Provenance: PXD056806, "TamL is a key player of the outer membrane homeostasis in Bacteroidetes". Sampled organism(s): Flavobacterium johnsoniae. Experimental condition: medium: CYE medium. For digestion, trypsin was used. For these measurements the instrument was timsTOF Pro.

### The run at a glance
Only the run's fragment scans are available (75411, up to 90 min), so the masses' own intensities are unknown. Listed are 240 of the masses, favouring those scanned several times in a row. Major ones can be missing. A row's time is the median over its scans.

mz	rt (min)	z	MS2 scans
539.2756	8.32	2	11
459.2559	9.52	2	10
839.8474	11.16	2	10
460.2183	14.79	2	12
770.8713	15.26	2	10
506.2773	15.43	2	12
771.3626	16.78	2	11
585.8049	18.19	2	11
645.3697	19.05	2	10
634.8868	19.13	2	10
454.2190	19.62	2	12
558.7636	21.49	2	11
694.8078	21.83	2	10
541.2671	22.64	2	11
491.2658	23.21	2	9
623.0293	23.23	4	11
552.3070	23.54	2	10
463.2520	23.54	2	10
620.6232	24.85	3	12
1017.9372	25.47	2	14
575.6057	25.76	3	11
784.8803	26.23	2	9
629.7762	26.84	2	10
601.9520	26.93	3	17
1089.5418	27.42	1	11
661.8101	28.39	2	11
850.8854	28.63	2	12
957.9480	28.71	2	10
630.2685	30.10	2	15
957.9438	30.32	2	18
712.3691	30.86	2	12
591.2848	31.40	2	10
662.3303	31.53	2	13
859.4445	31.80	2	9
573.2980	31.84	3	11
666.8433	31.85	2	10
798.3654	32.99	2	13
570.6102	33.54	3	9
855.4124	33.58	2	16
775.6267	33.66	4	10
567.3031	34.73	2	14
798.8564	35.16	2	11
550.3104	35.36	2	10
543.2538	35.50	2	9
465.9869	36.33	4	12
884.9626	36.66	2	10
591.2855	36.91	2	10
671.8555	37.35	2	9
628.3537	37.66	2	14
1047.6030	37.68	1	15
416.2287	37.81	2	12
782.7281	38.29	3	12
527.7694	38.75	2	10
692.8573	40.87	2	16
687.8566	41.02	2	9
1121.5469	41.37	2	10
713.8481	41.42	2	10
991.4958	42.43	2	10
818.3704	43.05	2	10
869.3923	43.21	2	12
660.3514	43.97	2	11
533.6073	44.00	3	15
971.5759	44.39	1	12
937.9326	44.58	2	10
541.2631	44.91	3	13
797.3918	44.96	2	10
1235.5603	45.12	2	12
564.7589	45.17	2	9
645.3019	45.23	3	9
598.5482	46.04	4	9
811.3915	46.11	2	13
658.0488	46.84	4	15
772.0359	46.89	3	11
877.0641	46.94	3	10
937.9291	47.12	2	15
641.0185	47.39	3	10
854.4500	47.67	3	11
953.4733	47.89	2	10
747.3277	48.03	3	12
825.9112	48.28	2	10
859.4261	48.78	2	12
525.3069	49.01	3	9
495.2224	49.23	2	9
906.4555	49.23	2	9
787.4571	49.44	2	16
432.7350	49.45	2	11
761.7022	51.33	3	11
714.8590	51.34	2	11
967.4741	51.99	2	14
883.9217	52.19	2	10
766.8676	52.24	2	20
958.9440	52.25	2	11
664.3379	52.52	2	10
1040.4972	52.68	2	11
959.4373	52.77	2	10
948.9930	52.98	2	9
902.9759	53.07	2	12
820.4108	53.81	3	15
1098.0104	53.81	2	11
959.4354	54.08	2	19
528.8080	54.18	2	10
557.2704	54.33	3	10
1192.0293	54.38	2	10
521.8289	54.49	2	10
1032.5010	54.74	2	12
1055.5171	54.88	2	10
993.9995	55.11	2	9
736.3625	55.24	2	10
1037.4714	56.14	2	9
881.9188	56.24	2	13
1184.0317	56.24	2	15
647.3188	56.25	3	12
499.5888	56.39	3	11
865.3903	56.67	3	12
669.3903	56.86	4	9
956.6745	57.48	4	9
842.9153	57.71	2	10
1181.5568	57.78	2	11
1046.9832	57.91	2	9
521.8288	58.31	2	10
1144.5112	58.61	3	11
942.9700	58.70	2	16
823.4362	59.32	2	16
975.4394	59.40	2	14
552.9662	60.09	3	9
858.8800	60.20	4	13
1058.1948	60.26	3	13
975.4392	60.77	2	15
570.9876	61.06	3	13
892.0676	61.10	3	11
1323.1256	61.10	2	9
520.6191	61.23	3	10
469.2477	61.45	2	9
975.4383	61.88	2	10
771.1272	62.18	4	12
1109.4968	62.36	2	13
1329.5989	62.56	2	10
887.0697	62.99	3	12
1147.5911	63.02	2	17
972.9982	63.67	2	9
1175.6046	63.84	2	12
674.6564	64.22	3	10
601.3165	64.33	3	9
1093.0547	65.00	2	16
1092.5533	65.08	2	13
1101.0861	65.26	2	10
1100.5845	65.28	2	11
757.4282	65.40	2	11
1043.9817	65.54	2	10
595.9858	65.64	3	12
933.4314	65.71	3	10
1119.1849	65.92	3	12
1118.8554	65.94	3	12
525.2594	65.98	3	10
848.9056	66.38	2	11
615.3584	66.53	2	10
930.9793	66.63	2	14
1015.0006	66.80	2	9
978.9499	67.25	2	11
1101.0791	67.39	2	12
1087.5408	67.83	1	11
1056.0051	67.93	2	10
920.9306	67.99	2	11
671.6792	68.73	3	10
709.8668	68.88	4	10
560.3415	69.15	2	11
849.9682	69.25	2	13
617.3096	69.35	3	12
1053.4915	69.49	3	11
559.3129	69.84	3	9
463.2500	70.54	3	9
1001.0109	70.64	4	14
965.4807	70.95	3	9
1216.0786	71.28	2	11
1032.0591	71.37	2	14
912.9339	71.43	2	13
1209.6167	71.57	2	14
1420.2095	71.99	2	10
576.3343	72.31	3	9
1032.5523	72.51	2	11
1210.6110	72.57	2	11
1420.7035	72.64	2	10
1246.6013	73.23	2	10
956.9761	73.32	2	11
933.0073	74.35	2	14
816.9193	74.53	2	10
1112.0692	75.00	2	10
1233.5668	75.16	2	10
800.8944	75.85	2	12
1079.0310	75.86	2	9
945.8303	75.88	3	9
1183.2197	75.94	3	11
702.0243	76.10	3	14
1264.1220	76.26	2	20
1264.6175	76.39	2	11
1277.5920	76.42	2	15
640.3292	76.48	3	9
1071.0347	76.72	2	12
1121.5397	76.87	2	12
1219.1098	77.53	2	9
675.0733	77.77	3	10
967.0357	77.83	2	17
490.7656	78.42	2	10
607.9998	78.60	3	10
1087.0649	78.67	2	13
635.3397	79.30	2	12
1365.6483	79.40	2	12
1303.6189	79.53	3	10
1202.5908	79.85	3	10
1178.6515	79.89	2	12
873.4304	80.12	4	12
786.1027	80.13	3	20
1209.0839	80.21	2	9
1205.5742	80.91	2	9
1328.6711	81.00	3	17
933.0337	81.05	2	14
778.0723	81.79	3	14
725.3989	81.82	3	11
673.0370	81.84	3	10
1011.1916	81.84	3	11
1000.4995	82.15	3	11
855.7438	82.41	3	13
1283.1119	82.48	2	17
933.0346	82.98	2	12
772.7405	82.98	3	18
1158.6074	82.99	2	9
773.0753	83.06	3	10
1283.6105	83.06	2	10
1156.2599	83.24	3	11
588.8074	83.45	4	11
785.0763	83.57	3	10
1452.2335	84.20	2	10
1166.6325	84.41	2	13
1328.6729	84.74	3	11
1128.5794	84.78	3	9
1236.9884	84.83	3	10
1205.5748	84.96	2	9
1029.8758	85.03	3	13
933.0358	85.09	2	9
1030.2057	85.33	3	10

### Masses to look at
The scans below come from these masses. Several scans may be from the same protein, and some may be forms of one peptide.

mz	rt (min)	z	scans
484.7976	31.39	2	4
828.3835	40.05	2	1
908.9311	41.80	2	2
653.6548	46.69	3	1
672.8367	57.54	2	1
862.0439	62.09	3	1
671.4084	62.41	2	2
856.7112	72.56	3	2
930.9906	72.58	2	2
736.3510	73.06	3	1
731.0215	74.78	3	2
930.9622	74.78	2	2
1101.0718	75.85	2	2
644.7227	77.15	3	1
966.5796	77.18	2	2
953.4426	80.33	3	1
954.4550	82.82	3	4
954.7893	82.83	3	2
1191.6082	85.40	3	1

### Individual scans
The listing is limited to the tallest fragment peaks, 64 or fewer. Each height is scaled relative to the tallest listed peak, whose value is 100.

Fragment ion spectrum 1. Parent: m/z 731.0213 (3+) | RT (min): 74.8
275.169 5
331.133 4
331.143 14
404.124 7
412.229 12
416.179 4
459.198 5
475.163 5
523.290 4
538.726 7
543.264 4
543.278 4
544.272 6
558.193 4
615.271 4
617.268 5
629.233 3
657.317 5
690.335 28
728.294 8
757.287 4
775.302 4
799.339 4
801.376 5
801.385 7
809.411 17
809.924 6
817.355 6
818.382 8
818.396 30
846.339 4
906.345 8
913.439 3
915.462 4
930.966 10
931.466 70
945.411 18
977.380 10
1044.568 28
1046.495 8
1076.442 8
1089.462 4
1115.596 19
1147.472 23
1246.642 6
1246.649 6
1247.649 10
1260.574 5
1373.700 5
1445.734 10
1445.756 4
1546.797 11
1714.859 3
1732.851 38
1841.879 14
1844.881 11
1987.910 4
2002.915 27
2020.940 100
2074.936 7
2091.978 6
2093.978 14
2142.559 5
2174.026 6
Proposed peptide: VAC(cam)QDATAQMALLQFMHAGK [0.99]
Protein: Aconitate hydratase A (Fjoh_1952, A5FII8)
Peak labels: y3 275.169 | y4 412.229 | y5 543.264 | y6 690.335 | y7 818.396 | y8 931.466 | y9 1044.568 | y10 1115.596 | y11 1246.642 | y13 1445.734 | y14 1546.797 | y15++ 809.411 | y16 1732.851 | y17++ 930.966 | y18 2020.940 | y19 2091.978 | y19++ 1046.495 | b3 331.143 | b4 459.198 | b8 817.355 | b9 945.411 | b10 1076.442 | b11 1147.472 | b12 1260.574 | b18 1987.910 | y7-NH3 801.376 | y16-H2O 1714.859 | y18-H2O 2002.915 | y19-NH3 2074.936 | b7-H2O 728.294 | b8-H2O 799.339 | int(C(cam)QD) 404.124 | int(QDAT) 416.179 | int(AC(cam)QD) 475.163

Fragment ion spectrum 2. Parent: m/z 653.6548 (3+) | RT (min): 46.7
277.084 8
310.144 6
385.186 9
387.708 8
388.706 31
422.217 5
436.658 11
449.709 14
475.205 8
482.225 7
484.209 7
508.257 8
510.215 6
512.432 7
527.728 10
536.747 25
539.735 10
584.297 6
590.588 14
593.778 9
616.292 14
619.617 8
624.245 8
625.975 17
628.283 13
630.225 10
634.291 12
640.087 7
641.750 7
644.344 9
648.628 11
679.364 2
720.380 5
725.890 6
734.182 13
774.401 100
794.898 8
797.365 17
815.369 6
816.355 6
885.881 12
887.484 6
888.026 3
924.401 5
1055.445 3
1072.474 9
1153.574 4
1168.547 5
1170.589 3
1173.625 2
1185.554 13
Proposed peptide: ETGNHIYEQIPSNLDTK [0.60]
Protein: Lipoprotein-releasing system permease protein (SAMN05444388_1112, A0A1M5T5Y6), if the peptide is right
Peak labels: y7 774.401 | y7++ 387.708 | y8 887.484 | b7 815.369 | b9 1072.474 | b10 1185.554 | b6-H2O 634.291 | b7-H2O 797.365 | b9-NH3 1055.445 | b9-H2O++ 527.728 | int(GNHI) 422.217

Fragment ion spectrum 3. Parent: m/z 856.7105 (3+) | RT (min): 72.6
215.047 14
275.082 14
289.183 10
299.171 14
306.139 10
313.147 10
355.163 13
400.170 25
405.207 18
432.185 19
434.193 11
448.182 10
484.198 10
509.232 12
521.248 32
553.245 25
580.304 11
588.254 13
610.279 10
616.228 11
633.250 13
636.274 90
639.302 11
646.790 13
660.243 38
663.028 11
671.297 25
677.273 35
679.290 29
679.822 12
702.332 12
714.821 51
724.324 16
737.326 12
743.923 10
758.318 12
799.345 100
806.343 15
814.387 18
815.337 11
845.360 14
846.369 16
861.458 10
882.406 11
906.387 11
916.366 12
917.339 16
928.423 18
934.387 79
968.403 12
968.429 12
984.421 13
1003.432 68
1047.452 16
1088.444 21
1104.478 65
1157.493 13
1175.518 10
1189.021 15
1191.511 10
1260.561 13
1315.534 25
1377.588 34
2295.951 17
Proposed peptide: GTIC(cam)NMGAEIGATTSTFGYDASMGR [0.99]
Protein: Aconitate hydratase A (Fjoh_1952, A5FII8)
Peak labels: y5 521.248 | y6 636.274 | y7 799.345 | y7++ 400.170 | y9 1003.432 | y11 1191.511 | y12++ 646.790 | y17++ 882.406 | b4 432.185 | b6 677.273 | b9 934.387 | b10 1047.452 | b11 1104.478 | b12 1175.518 | b14 1377.588 | y14-NH3++ 724.324 | b6-NH3 660.243 | b9-H2O 916.366 | b9-NH3 917.339 | b12-H2O 1157.493 | int(C(cam)N) 275.082

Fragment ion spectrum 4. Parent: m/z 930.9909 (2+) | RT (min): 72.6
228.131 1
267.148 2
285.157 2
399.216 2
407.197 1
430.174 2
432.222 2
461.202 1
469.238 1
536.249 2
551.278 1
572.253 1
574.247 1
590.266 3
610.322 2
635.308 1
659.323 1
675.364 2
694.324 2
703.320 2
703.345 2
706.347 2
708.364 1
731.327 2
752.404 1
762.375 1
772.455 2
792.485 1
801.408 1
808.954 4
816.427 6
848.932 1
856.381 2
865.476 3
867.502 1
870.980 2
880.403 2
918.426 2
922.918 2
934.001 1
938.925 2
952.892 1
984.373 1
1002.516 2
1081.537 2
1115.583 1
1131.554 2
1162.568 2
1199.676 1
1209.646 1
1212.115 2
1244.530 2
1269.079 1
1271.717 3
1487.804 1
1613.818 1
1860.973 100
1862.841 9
Proposed peptide: MNKSELIDAIAADAGITK [0.90]
Protein: DNA-binding protein HU-beta (SAMN05444388_103121, A0A1M7DUC6)
Peak labels: y7 675.364 | y13 1271.717 | y15 1487.804 | y17++ 865.476 | b5 590.266 | b6 703.345 | b7 816.427 | b10 1115.583 | b16 1613.818 | b5-H2O 572.253 | b17-H2O++ 848.932 | prec 1860.973

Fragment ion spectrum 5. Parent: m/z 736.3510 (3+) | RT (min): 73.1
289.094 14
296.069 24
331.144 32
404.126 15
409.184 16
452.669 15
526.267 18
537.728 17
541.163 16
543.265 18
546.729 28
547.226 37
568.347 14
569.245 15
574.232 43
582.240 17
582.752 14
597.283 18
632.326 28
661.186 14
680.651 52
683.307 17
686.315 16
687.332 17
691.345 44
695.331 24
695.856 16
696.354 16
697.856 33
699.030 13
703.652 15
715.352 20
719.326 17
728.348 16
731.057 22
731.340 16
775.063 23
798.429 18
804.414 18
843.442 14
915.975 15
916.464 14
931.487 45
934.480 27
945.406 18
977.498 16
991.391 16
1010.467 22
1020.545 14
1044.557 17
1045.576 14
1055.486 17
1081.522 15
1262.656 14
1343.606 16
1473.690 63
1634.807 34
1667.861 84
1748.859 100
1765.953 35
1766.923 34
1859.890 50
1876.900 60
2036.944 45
Relative to scan 1, this peptide measures about 15.99 Da heavier. The peaks in common include that scan's b3, b9, y5, y8 and y9. Moved by the same mass: that scan's y11 to 1262.656, y16 to 1748.859, y18 to 2036.944.
Proposed peptide: VAC(cam)QDATAQM(ox)ALLQFMHAGK [0.90]
Protein: Aconitate hydratase A (Fjoh_1952, A5FII8)
Peak labels: y5 543.265 | y8 931.487 | y9 1044.557 | y11 1262.656 | y12++ 695.856 | y16 1748.859 | y17 1876.900 | y18 2036.944 | b3 331.144 | b5 574.232 | b9 945.406 | y12-NH3++ 687.332 | y17-NH3 1859.890 | y18-NH3++ 1010.467 | int(C(cam)QD) 404.126 | y12++ iso1 696.354

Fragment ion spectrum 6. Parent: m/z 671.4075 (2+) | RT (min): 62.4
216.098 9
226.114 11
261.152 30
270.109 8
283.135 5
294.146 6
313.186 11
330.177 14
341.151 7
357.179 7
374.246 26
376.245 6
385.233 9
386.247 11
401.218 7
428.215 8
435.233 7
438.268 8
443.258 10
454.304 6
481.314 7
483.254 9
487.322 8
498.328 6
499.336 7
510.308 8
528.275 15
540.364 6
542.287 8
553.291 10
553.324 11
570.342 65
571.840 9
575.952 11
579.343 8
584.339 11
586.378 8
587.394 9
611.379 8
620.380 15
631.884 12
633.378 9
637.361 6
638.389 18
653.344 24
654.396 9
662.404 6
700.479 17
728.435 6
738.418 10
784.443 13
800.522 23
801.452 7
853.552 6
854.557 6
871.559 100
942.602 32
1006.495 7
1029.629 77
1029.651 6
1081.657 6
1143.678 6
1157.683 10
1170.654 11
Proposed peptide: ALQSAATIVLINK [0.99]
Protein: UDP-3-O-[3-hydroxymyristoyl] glucosamine N-acyltransferase (SAMN05444388_11084, A0A1M5SPS5)
Peak labels: y2 261.152 | y4 487.322 | y7 800.522 | y8 871.559 | y9 942.602 | y10 1029.629 | y11 1157.683 | y11++ 579.343 | b3 313.186 | b6 542.287 | b11 1081.657 | y8-H2O 853.552 | y11-H2O++ 570.342 | b8-H2O 738.418 | prec-H2O++ 662.404 | int(QS) 216.098 | y8-H2O iso1 854.557

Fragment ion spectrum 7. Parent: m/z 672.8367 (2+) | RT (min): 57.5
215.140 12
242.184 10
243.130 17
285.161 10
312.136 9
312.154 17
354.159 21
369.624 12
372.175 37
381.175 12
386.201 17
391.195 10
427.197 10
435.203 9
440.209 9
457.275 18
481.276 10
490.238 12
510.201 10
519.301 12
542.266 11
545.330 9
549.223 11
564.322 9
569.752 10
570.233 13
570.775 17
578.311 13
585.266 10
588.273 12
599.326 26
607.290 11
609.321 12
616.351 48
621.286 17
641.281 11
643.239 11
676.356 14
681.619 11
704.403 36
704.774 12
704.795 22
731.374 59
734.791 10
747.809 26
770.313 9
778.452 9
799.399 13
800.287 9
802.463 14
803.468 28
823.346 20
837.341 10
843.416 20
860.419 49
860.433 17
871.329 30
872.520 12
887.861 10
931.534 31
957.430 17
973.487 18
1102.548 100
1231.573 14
Proposed peptide: IEEIEDPLMQK [0.99]
Protein: DUF2200 domain-containing protein (SAMN05444388_110156, A0A1M5SVJ3)
Peak labels: y4 519.301 | y5 616.351 | y6 731.374 | y7 860.419 | y8 973.487 | y9 1102.548 | y10 1231.573 | b2 243.130 | b3 372.175 | y5-NH3 599.326 | y10-H2O++ 607.290 | b3-H2O 354.159 | a2 215.140

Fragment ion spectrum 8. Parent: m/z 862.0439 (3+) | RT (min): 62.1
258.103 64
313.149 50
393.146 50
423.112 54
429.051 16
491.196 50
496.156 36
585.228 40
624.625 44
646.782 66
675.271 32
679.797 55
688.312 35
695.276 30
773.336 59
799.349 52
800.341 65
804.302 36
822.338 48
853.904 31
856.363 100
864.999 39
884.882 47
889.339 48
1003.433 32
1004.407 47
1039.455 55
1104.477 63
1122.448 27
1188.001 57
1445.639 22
Compared with scan 3, this peptide measures about 16.00 Da heavier. The peaks in common include that scan's y7, y9 and y12++.
Proposed peptide: GTIC(cam)NM(ox)GAEIGATTSTFGYDASMGR [0.60]
Protein: Aconitate hydratase A (Fjoh_1952, A5FII8), if the peptide is right
Peak labels: y7 799.349 | y8 856.363 | y9 1003.433 | y10 1104.477 | y12++ 646.782 | b8-NH3 804.302

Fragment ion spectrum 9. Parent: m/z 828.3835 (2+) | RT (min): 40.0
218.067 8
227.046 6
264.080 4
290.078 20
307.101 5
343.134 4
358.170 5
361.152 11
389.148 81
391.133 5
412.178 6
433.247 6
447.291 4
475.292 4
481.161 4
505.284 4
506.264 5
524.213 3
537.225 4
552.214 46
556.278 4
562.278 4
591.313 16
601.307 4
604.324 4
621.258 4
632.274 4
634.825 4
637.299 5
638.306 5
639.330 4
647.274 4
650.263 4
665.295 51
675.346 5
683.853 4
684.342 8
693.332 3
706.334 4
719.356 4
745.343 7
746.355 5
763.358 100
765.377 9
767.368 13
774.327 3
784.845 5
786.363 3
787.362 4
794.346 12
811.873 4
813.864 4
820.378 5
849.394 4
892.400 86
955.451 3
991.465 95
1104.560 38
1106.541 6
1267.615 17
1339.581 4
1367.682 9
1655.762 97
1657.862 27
Proposed peptide: C(cam)EVYLVEGDSAGGTAK [0.99]
Protein: DNA gyrase subunit B (gyrB, A0A1M7C1Y7)
Peak labels: y5 433.247 | y7 591.313 | y8 706.334 | y9 763.358 | y10 892.400 | y11 991.465 | y12 1104.560 | y13 1267.615 | y14++ 683.853 | b2 290.078 | b3 389.148 | b4 552.214 | b5 665.295 | y9-H2O 745.343 | y14-NH3++ 675.346 | b5-H2O 647.274 | b6-H2O 746.355 | a3 361.152 | a4 524.213 | a5 637.299 | prec 1655.762 | int(VYLV) 475.292

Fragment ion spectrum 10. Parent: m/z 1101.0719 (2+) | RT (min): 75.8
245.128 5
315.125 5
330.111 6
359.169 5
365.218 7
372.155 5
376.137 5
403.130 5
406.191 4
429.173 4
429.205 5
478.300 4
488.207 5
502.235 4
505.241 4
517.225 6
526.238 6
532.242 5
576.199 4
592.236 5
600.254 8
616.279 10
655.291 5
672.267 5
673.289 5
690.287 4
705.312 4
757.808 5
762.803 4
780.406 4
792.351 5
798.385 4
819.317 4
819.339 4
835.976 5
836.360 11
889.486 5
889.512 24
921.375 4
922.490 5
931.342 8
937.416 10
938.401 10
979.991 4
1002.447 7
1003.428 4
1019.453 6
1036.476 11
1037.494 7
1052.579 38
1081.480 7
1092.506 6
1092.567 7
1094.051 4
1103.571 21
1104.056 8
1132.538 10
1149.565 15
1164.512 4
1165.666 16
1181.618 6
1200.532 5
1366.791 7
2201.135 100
Proposed peptide: LMNEQGYTVLYPNTVIFAK [0.99]
Protein: Hypothetical lipoprotein (Fjoh_3705, A5FDK5)
Peak labels: y3 365.218 | y4 478.300 | y8 889.512 | y9 1052.579 | y10 1165.666 | b2 245.128 | b3 359.169 | b5 616.279 | b6 673.289 | b7 836.360 | b8 937.416 | b9 1036.476 | b10 1149.565 | b6-H2O 655.291 | b7-NH3 819.339 | b9-NH3 1019.453 | b10-NH3 1132.538 | prec-NH3++ 1092.567 | prec 2201.135 | int(NEQG) 429.173

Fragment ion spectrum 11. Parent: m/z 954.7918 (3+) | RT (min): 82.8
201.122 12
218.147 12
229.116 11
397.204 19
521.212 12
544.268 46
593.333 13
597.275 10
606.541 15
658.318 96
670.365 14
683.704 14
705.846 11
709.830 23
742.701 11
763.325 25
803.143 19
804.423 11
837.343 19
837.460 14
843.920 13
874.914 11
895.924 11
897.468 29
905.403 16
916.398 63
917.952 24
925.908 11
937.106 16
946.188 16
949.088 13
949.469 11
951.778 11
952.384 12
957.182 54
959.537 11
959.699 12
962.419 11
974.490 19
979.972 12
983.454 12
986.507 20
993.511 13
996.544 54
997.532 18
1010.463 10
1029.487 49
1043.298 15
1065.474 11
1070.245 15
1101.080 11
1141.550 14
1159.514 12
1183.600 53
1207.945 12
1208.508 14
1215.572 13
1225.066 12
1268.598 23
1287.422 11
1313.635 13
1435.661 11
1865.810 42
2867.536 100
Proposed peptide: EVVSPVSQAVGEMLENYLEENPNDAK via the M+1 peak [0.90]
Protein: DNA gyrase subunit B (gyrB, A0A1M7C1Y7)
Peak labels: y2 218.147 | y5 544.268 | y6 658.318 | y8 916.398 | y9 1029.487 | y12 1435.661 | y16 1865.810 | b2 229.116 | b9 897.468 | b10 996.544 | b13 1313.635 | y22-NH3++ 1215.572 | b4-H2O 397.204 | b6-H2O 593.333 | a2 201.122

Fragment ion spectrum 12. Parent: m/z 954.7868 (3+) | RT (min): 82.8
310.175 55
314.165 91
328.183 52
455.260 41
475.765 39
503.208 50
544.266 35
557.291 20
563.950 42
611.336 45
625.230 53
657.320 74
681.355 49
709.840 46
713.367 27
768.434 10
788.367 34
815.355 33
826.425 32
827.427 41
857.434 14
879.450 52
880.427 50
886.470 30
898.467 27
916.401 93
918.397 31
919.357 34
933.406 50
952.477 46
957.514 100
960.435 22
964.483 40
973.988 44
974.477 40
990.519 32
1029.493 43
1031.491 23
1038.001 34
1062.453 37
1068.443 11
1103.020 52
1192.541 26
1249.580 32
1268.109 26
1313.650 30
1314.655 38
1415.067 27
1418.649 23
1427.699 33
Proposed peptide: EVVSPVSQAVGEMLENYLEENPNDAK via the M+1 peak [0.90]
Protein: DNA gyrase subunit B (gyrB, A0A1M7C1Y7)
Peak labels: y5 544.266 | y8 916.401 | y9 1029.493 | y10 1192.541 | y16++ 933.406 | b3 328.183 | b6 611.336 | b8 826.425 | b13 1313.650 | b3-H2O 310.175 | b9-H2O 879.450 | b9-NH3 880.427 | b8 iso1 827.427 | b13 iso1 1314.655

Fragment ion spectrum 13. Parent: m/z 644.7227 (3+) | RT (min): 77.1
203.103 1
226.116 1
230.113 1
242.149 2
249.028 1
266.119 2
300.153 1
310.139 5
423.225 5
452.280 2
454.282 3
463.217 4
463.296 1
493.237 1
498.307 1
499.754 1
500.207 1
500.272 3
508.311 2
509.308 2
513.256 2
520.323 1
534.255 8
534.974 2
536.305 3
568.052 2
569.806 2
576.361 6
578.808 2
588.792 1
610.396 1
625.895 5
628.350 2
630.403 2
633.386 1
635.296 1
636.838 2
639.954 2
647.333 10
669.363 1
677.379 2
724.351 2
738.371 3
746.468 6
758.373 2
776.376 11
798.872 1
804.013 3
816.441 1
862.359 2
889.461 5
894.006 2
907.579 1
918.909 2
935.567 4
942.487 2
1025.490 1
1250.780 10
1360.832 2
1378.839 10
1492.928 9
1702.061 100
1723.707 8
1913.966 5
Proposed peptide: ETPLIQVIDRPILPLSK [0.90]
Protein: Lipopolysaccharide biosynthesis protein (Fjoh_0352, A5FN30)
Peak labels: y10++ 576.361 | y11 1250.780 | y11++ 625.895 | y12 1378.839 | y13++ 746.468 | y15 1702.061 | y12-H2O 1360.832 | b3-H2O 310.139 | b4-H2O 423.225 | b5-H2O 536.305 | a2 203.103 | a3 300.153 | int(IQ) 242.149
Probable co-eluting peptide: YKGLEFFGTIELASGGDK (3+, m/z 644.66): y5 463.217 | y6 534.255 | y7 647.333 | y8 776.376 | y9 889.461

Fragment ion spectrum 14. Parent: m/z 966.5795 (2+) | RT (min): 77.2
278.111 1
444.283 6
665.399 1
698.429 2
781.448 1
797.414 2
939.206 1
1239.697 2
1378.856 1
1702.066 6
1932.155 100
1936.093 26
Proposed peptide: ETPLIQVIDRPILPLSK [0.90]
Protein: Lipopolysaccharide biosynthesis protein (Fjoh_0352, A5FN30)
Peak labels: y4 444.283 | y12 1378.856 | y15 1702.066 | b7 781.448 | prec 1932.155

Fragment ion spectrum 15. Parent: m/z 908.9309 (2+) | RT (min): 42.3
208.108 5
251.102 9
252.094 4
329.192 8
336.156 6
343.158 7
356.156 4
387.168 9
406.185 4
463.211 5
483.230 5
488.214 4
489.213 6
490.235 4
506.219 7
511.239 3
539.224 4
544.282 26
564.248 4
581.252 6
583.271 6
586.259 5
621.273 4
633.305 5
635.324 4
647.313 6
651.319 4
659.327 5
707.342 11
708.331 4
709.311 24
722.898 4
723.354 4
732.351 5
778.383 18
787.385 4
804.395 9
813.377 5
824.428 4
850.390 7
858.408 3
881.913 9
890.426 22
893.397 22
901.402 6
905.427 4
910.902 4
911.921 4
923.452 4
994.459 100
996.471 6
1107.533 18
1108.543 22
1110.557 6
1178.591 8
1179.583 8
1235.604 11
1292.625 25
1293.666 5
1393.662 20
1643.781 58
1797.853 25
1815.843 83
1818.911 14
Proposed peptide: not identified

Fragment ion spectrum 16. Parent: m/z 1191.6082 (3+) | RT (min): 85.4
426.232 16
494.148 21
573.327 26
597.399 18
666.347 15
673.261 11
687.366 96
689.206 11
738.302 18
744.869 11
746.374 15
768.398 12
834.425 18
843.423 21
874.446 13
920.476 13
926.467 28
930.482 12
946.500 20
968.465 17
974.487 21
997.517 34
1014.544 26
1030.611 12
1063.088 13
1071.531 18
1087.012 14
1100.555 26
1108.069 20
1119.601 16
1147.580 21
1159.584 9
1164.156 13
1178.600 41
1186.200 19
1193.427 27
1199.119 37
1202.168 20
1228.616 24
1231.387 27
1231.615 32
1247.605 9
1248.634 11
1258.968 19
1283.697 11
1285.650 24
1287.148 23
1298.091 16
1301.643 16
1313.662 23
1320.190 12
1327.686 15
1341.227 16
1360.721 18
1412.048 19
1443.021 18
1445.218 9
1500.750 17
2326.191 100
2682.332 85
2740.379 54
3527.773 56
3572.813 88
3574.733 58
Proposed peptide: RADGNPNTLAFVGSPELVTAMAIAGDLGFNPLTDK [0.90]
Protein: Aconitate hydratase A (Fjoh_1952, A5FII8)
Peak labels: y5 573.327 | y6 687.366 | y7 834.425 | y12 1247.605 | y13 1360.721 | b13 1313.662 | b21++ 1071.531 | b23 2326.191 | b24++ 1199.119 | b27 2682.332 | b30++ 1500.750 | y8-NH3 874.446 | y11-NH3 1159.584 | b20-NH3++ 997.517 | prec 3572.813 | int(PNTL) 426.232

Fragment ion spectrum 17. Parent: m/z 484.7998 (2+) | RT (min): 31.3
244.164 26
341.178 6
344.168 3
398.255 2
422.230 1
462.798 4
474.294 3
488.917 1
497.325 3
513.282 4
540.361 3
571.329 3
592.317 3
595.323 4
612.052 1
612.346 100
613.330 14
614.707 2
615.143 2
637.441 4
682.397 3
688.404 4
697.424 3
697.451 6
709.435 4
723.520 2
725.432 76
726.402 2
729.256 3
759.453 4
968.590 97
Proposed peptide: NREILVPK [0.55]; else NREIVLPK [0.25]
Protein: Immunity protein 26 of polymorphic toxin system (Fjoh_3652, A5FDP7), if the peptide is right
Peak labels (best match): y2 244.164 | b4 513.282 | b6 725.432 | prec 968.590

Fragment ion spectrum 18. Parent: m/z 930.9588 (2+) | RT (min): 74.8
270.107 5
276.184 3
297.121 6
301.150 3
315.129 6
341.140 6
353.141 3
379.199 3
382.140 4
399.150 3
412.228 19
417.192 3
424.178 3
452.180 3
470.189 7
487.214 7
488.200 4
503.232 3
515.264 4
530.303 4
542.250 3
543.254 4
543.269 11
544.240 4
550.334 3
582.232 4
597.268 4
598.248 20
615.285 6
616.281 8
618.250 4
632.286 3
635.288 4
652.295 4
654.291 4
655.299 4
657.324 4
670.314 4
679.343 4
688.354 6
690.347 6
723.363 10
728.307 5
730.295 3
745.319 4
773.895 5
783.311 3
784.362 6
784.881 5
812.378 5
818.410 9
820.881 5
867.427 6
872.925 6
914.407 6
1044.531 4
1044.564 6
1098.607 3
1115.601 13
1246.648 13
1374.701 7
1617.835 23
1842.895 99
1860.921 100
Relative to scan 1, the neutral mass is about 330.14 Da lighter. Recurring here: scan 1's y4, y5, y6, y7, y9, y10 and y11. Shifted by that mass: scan 1's b8 to 487.214 (b5 here), b9 to 615.285 (b6 here).
Proposed peptide: QDATAQMALLQFMHAGK [0.99]
Protein: Aconitate hydratase A (Fjoh_1952, A5FII8)
Peak labels: y4 412.228 | y5 543.269 | y6 690.347 | y7 818.410 | y9 1044.564 | y10 1115.601 | y11 1246.648 | y12 1374.701 | y13++ 723.363 | y14++ 773.895 | y15 1617.835 | b3 315.129 | b5 487.214 | b6 615.285 | y12-NH3++ 679.343 | b3-H2O 297.121 | b4-NH3 399.150 | b5-NH3 470.189 | b6-H2O 597.268 | b6-NH3 598.248 | b7-H2O 728.307 | b14-H2O++ 784.881 | b15-NH3++ 820.881 | int(TAQ) 301.150

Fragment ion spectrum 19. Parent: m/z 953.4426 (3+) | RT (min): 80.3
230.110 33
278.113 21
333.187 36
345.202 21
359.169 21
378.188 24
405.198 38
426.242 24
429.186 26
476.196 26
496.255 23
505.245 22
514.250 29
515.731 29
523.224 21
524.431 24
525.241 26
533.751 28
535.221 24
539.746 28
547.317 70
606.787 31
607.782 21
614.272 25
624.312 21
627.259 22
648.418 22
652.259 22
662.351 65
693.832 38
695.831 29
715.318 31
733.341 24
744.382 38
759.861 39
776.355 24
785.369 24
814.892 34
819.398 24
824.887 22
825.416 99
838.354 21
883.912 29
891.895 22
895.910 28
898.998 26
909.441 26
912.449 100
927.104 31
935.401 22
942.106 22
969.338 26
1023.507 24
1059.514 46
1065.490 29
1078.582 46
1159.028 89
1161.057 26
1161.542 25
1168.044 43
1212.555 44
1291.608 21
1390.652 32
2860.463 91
Proposed peptide: QTFFPDDTIFQQTTEFSYDTLSAR [0.99]
Protein: DNA gyrase subunit B (gyrB, A0A1M7C1Y7)
Peak labels: y3 333.187 | y5 547.317 | y6 662.351 | y7 825.416 | y8 912.449 | y9 1059.514 | y12 1390.652 | y12++ 695.831 | y13++ 759.861 | y20++ 1168.044 | b2 230.110 | b9 1065.490 | b10 1212.555 | y14-H2O++ 814.892 | y20-H2O++ 1159.028 | b3-H2O 359.169 | int(FQQT) 505.245

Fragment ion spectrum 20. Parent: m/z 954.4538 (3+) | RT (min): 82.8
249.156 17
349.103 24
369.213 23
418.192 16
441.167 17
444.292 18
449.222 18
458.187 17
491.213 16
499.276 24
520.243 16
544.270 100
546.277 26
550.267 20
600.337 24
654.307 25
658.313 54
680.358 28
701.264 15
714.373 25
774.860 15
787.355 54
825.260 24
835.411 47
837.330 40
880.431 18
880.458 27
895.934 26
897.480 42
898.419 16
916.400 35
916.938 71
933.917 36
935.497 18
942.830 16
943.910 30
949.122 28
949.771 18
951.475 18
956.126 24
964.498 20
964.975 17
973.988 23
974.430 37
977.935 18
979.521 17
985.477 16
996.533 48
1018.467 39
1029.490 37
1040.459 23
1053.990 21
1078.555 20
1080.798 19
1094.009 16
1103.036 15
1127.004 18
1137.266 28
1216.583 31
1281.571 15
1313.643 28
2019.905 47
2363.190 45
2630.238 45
Proposed peptide: EVVSPVSQAVGEMLENYLEENPNDAK [0.90]
Protein: DNA gyrase subunit B (gyrB, A0A1M7C1Y7)
Peak labels: y5 544.270 | y6 658.313 | y7 787.355 | y8 916.400 | y9 1029.490 | y13++ 774.860 | y18++ 1018.467 | b10 996.533 | b13 1313.643 | y17-NH3++ 974.430 | b7-H2O 680.358 | b9-NH3 880.431 | int(LENY) 520.243

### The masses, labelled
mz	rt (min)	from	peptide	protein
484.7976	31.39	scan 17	NREILVPK (uncertain)	Immunity protein 26 of polymorphic toxin system (A5FDP7), if the peptide is right
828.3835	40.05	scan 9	C(cam)EVYLVEGDSAGGTAK	gyrB
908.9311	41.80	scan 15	unknown	-
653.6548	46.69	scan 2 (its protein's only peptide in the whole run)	ETGNHIYEQIPSNLDTK (uncertain)	Lipoprotein-releasing system permease protein (A0A1M5T5Y6), if the peptide is right (rests on one peptide)
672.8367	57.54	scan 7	IEEIEDPLMQK	DUF2200 domain-containing protein (A0A1M5SVJ3)
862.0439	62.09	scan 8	GTIC(cam)NM(ox)GAEIGATTSTFGYDASMGR (uncertain)	Aconitate hydratase A (A5FII8), if the peptide is right
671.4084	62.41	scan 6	ALQSAATIVLINK	UDP-3-O-[3-hydroxymyristoyl] glucosamine N-acyltransferase (A0A1M5SPS5)
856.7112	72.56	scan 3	GTIC(cam)NMGAEIGATTSTFGYDASMGR	Aconitate hydratase A (A5FII8)
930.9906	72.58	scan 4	MNKSELIDAIAADAGITK	DNA-binding protein HU-beta (A0A1M7DUC6)
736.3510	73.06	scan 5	VAC(cam)QDATAQM(ox)ALLQFMHAGK	Aconitate hydratase A (A5FII8)
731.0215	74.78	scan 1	VAC(cam)QDATAQMALLQFMHAGK	Aconitate hydratase A (A5FII8)
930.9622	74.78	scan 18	QDATAQMALLQFMHAGK	Aconitate hydratase A (A5FII8)
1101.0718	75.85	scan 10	LMNEQGYTVLYPNTVIFAK	Hypothetical lipoprotein (A5FDK5)
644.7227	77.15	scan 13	ETPLIQVIDRPILPLSK	Lipopolysaccharide biosynthesis protein (A5FN30)
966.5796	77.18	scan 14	ETPLIQVIDRPILPLSK	Lipopolysaccharide biosynthesis protein (A5FN30)
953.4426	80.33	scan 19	QTFFPDDTIFQQTTEFSYDTLSAR	gyrB
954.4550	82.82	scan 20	EVVSPVSQAVGEMLENYLEENPNDAK	gyrB
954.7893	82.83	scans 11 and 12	EVVSPVSQAVGEMLENYLEENPNDAK via the M+1 peak	gyrB
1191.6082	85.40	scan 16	RADGNPNTLAFVGSPELVTAMAIAGDLGFNPLTDK	Aconitate hydratase A (A5FII8)

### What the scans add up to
- Scans 1, 3, 5, 16 and 18: 4 peptides of Aconitate hydratase A (Fjoh_1952, A5FII8). These scans cover residues 75-94, 260-284 and 464-498 of its 765 residues. Scan 8 may belong here too.
- Scans 9, 11, 12, 19 and 20: 3 peptides of DNA gyrase subunit B (gyrB, A0A1M7C1Y7). These scans cover residues 171-194, 354-379 and 428-443 of its 646 residues.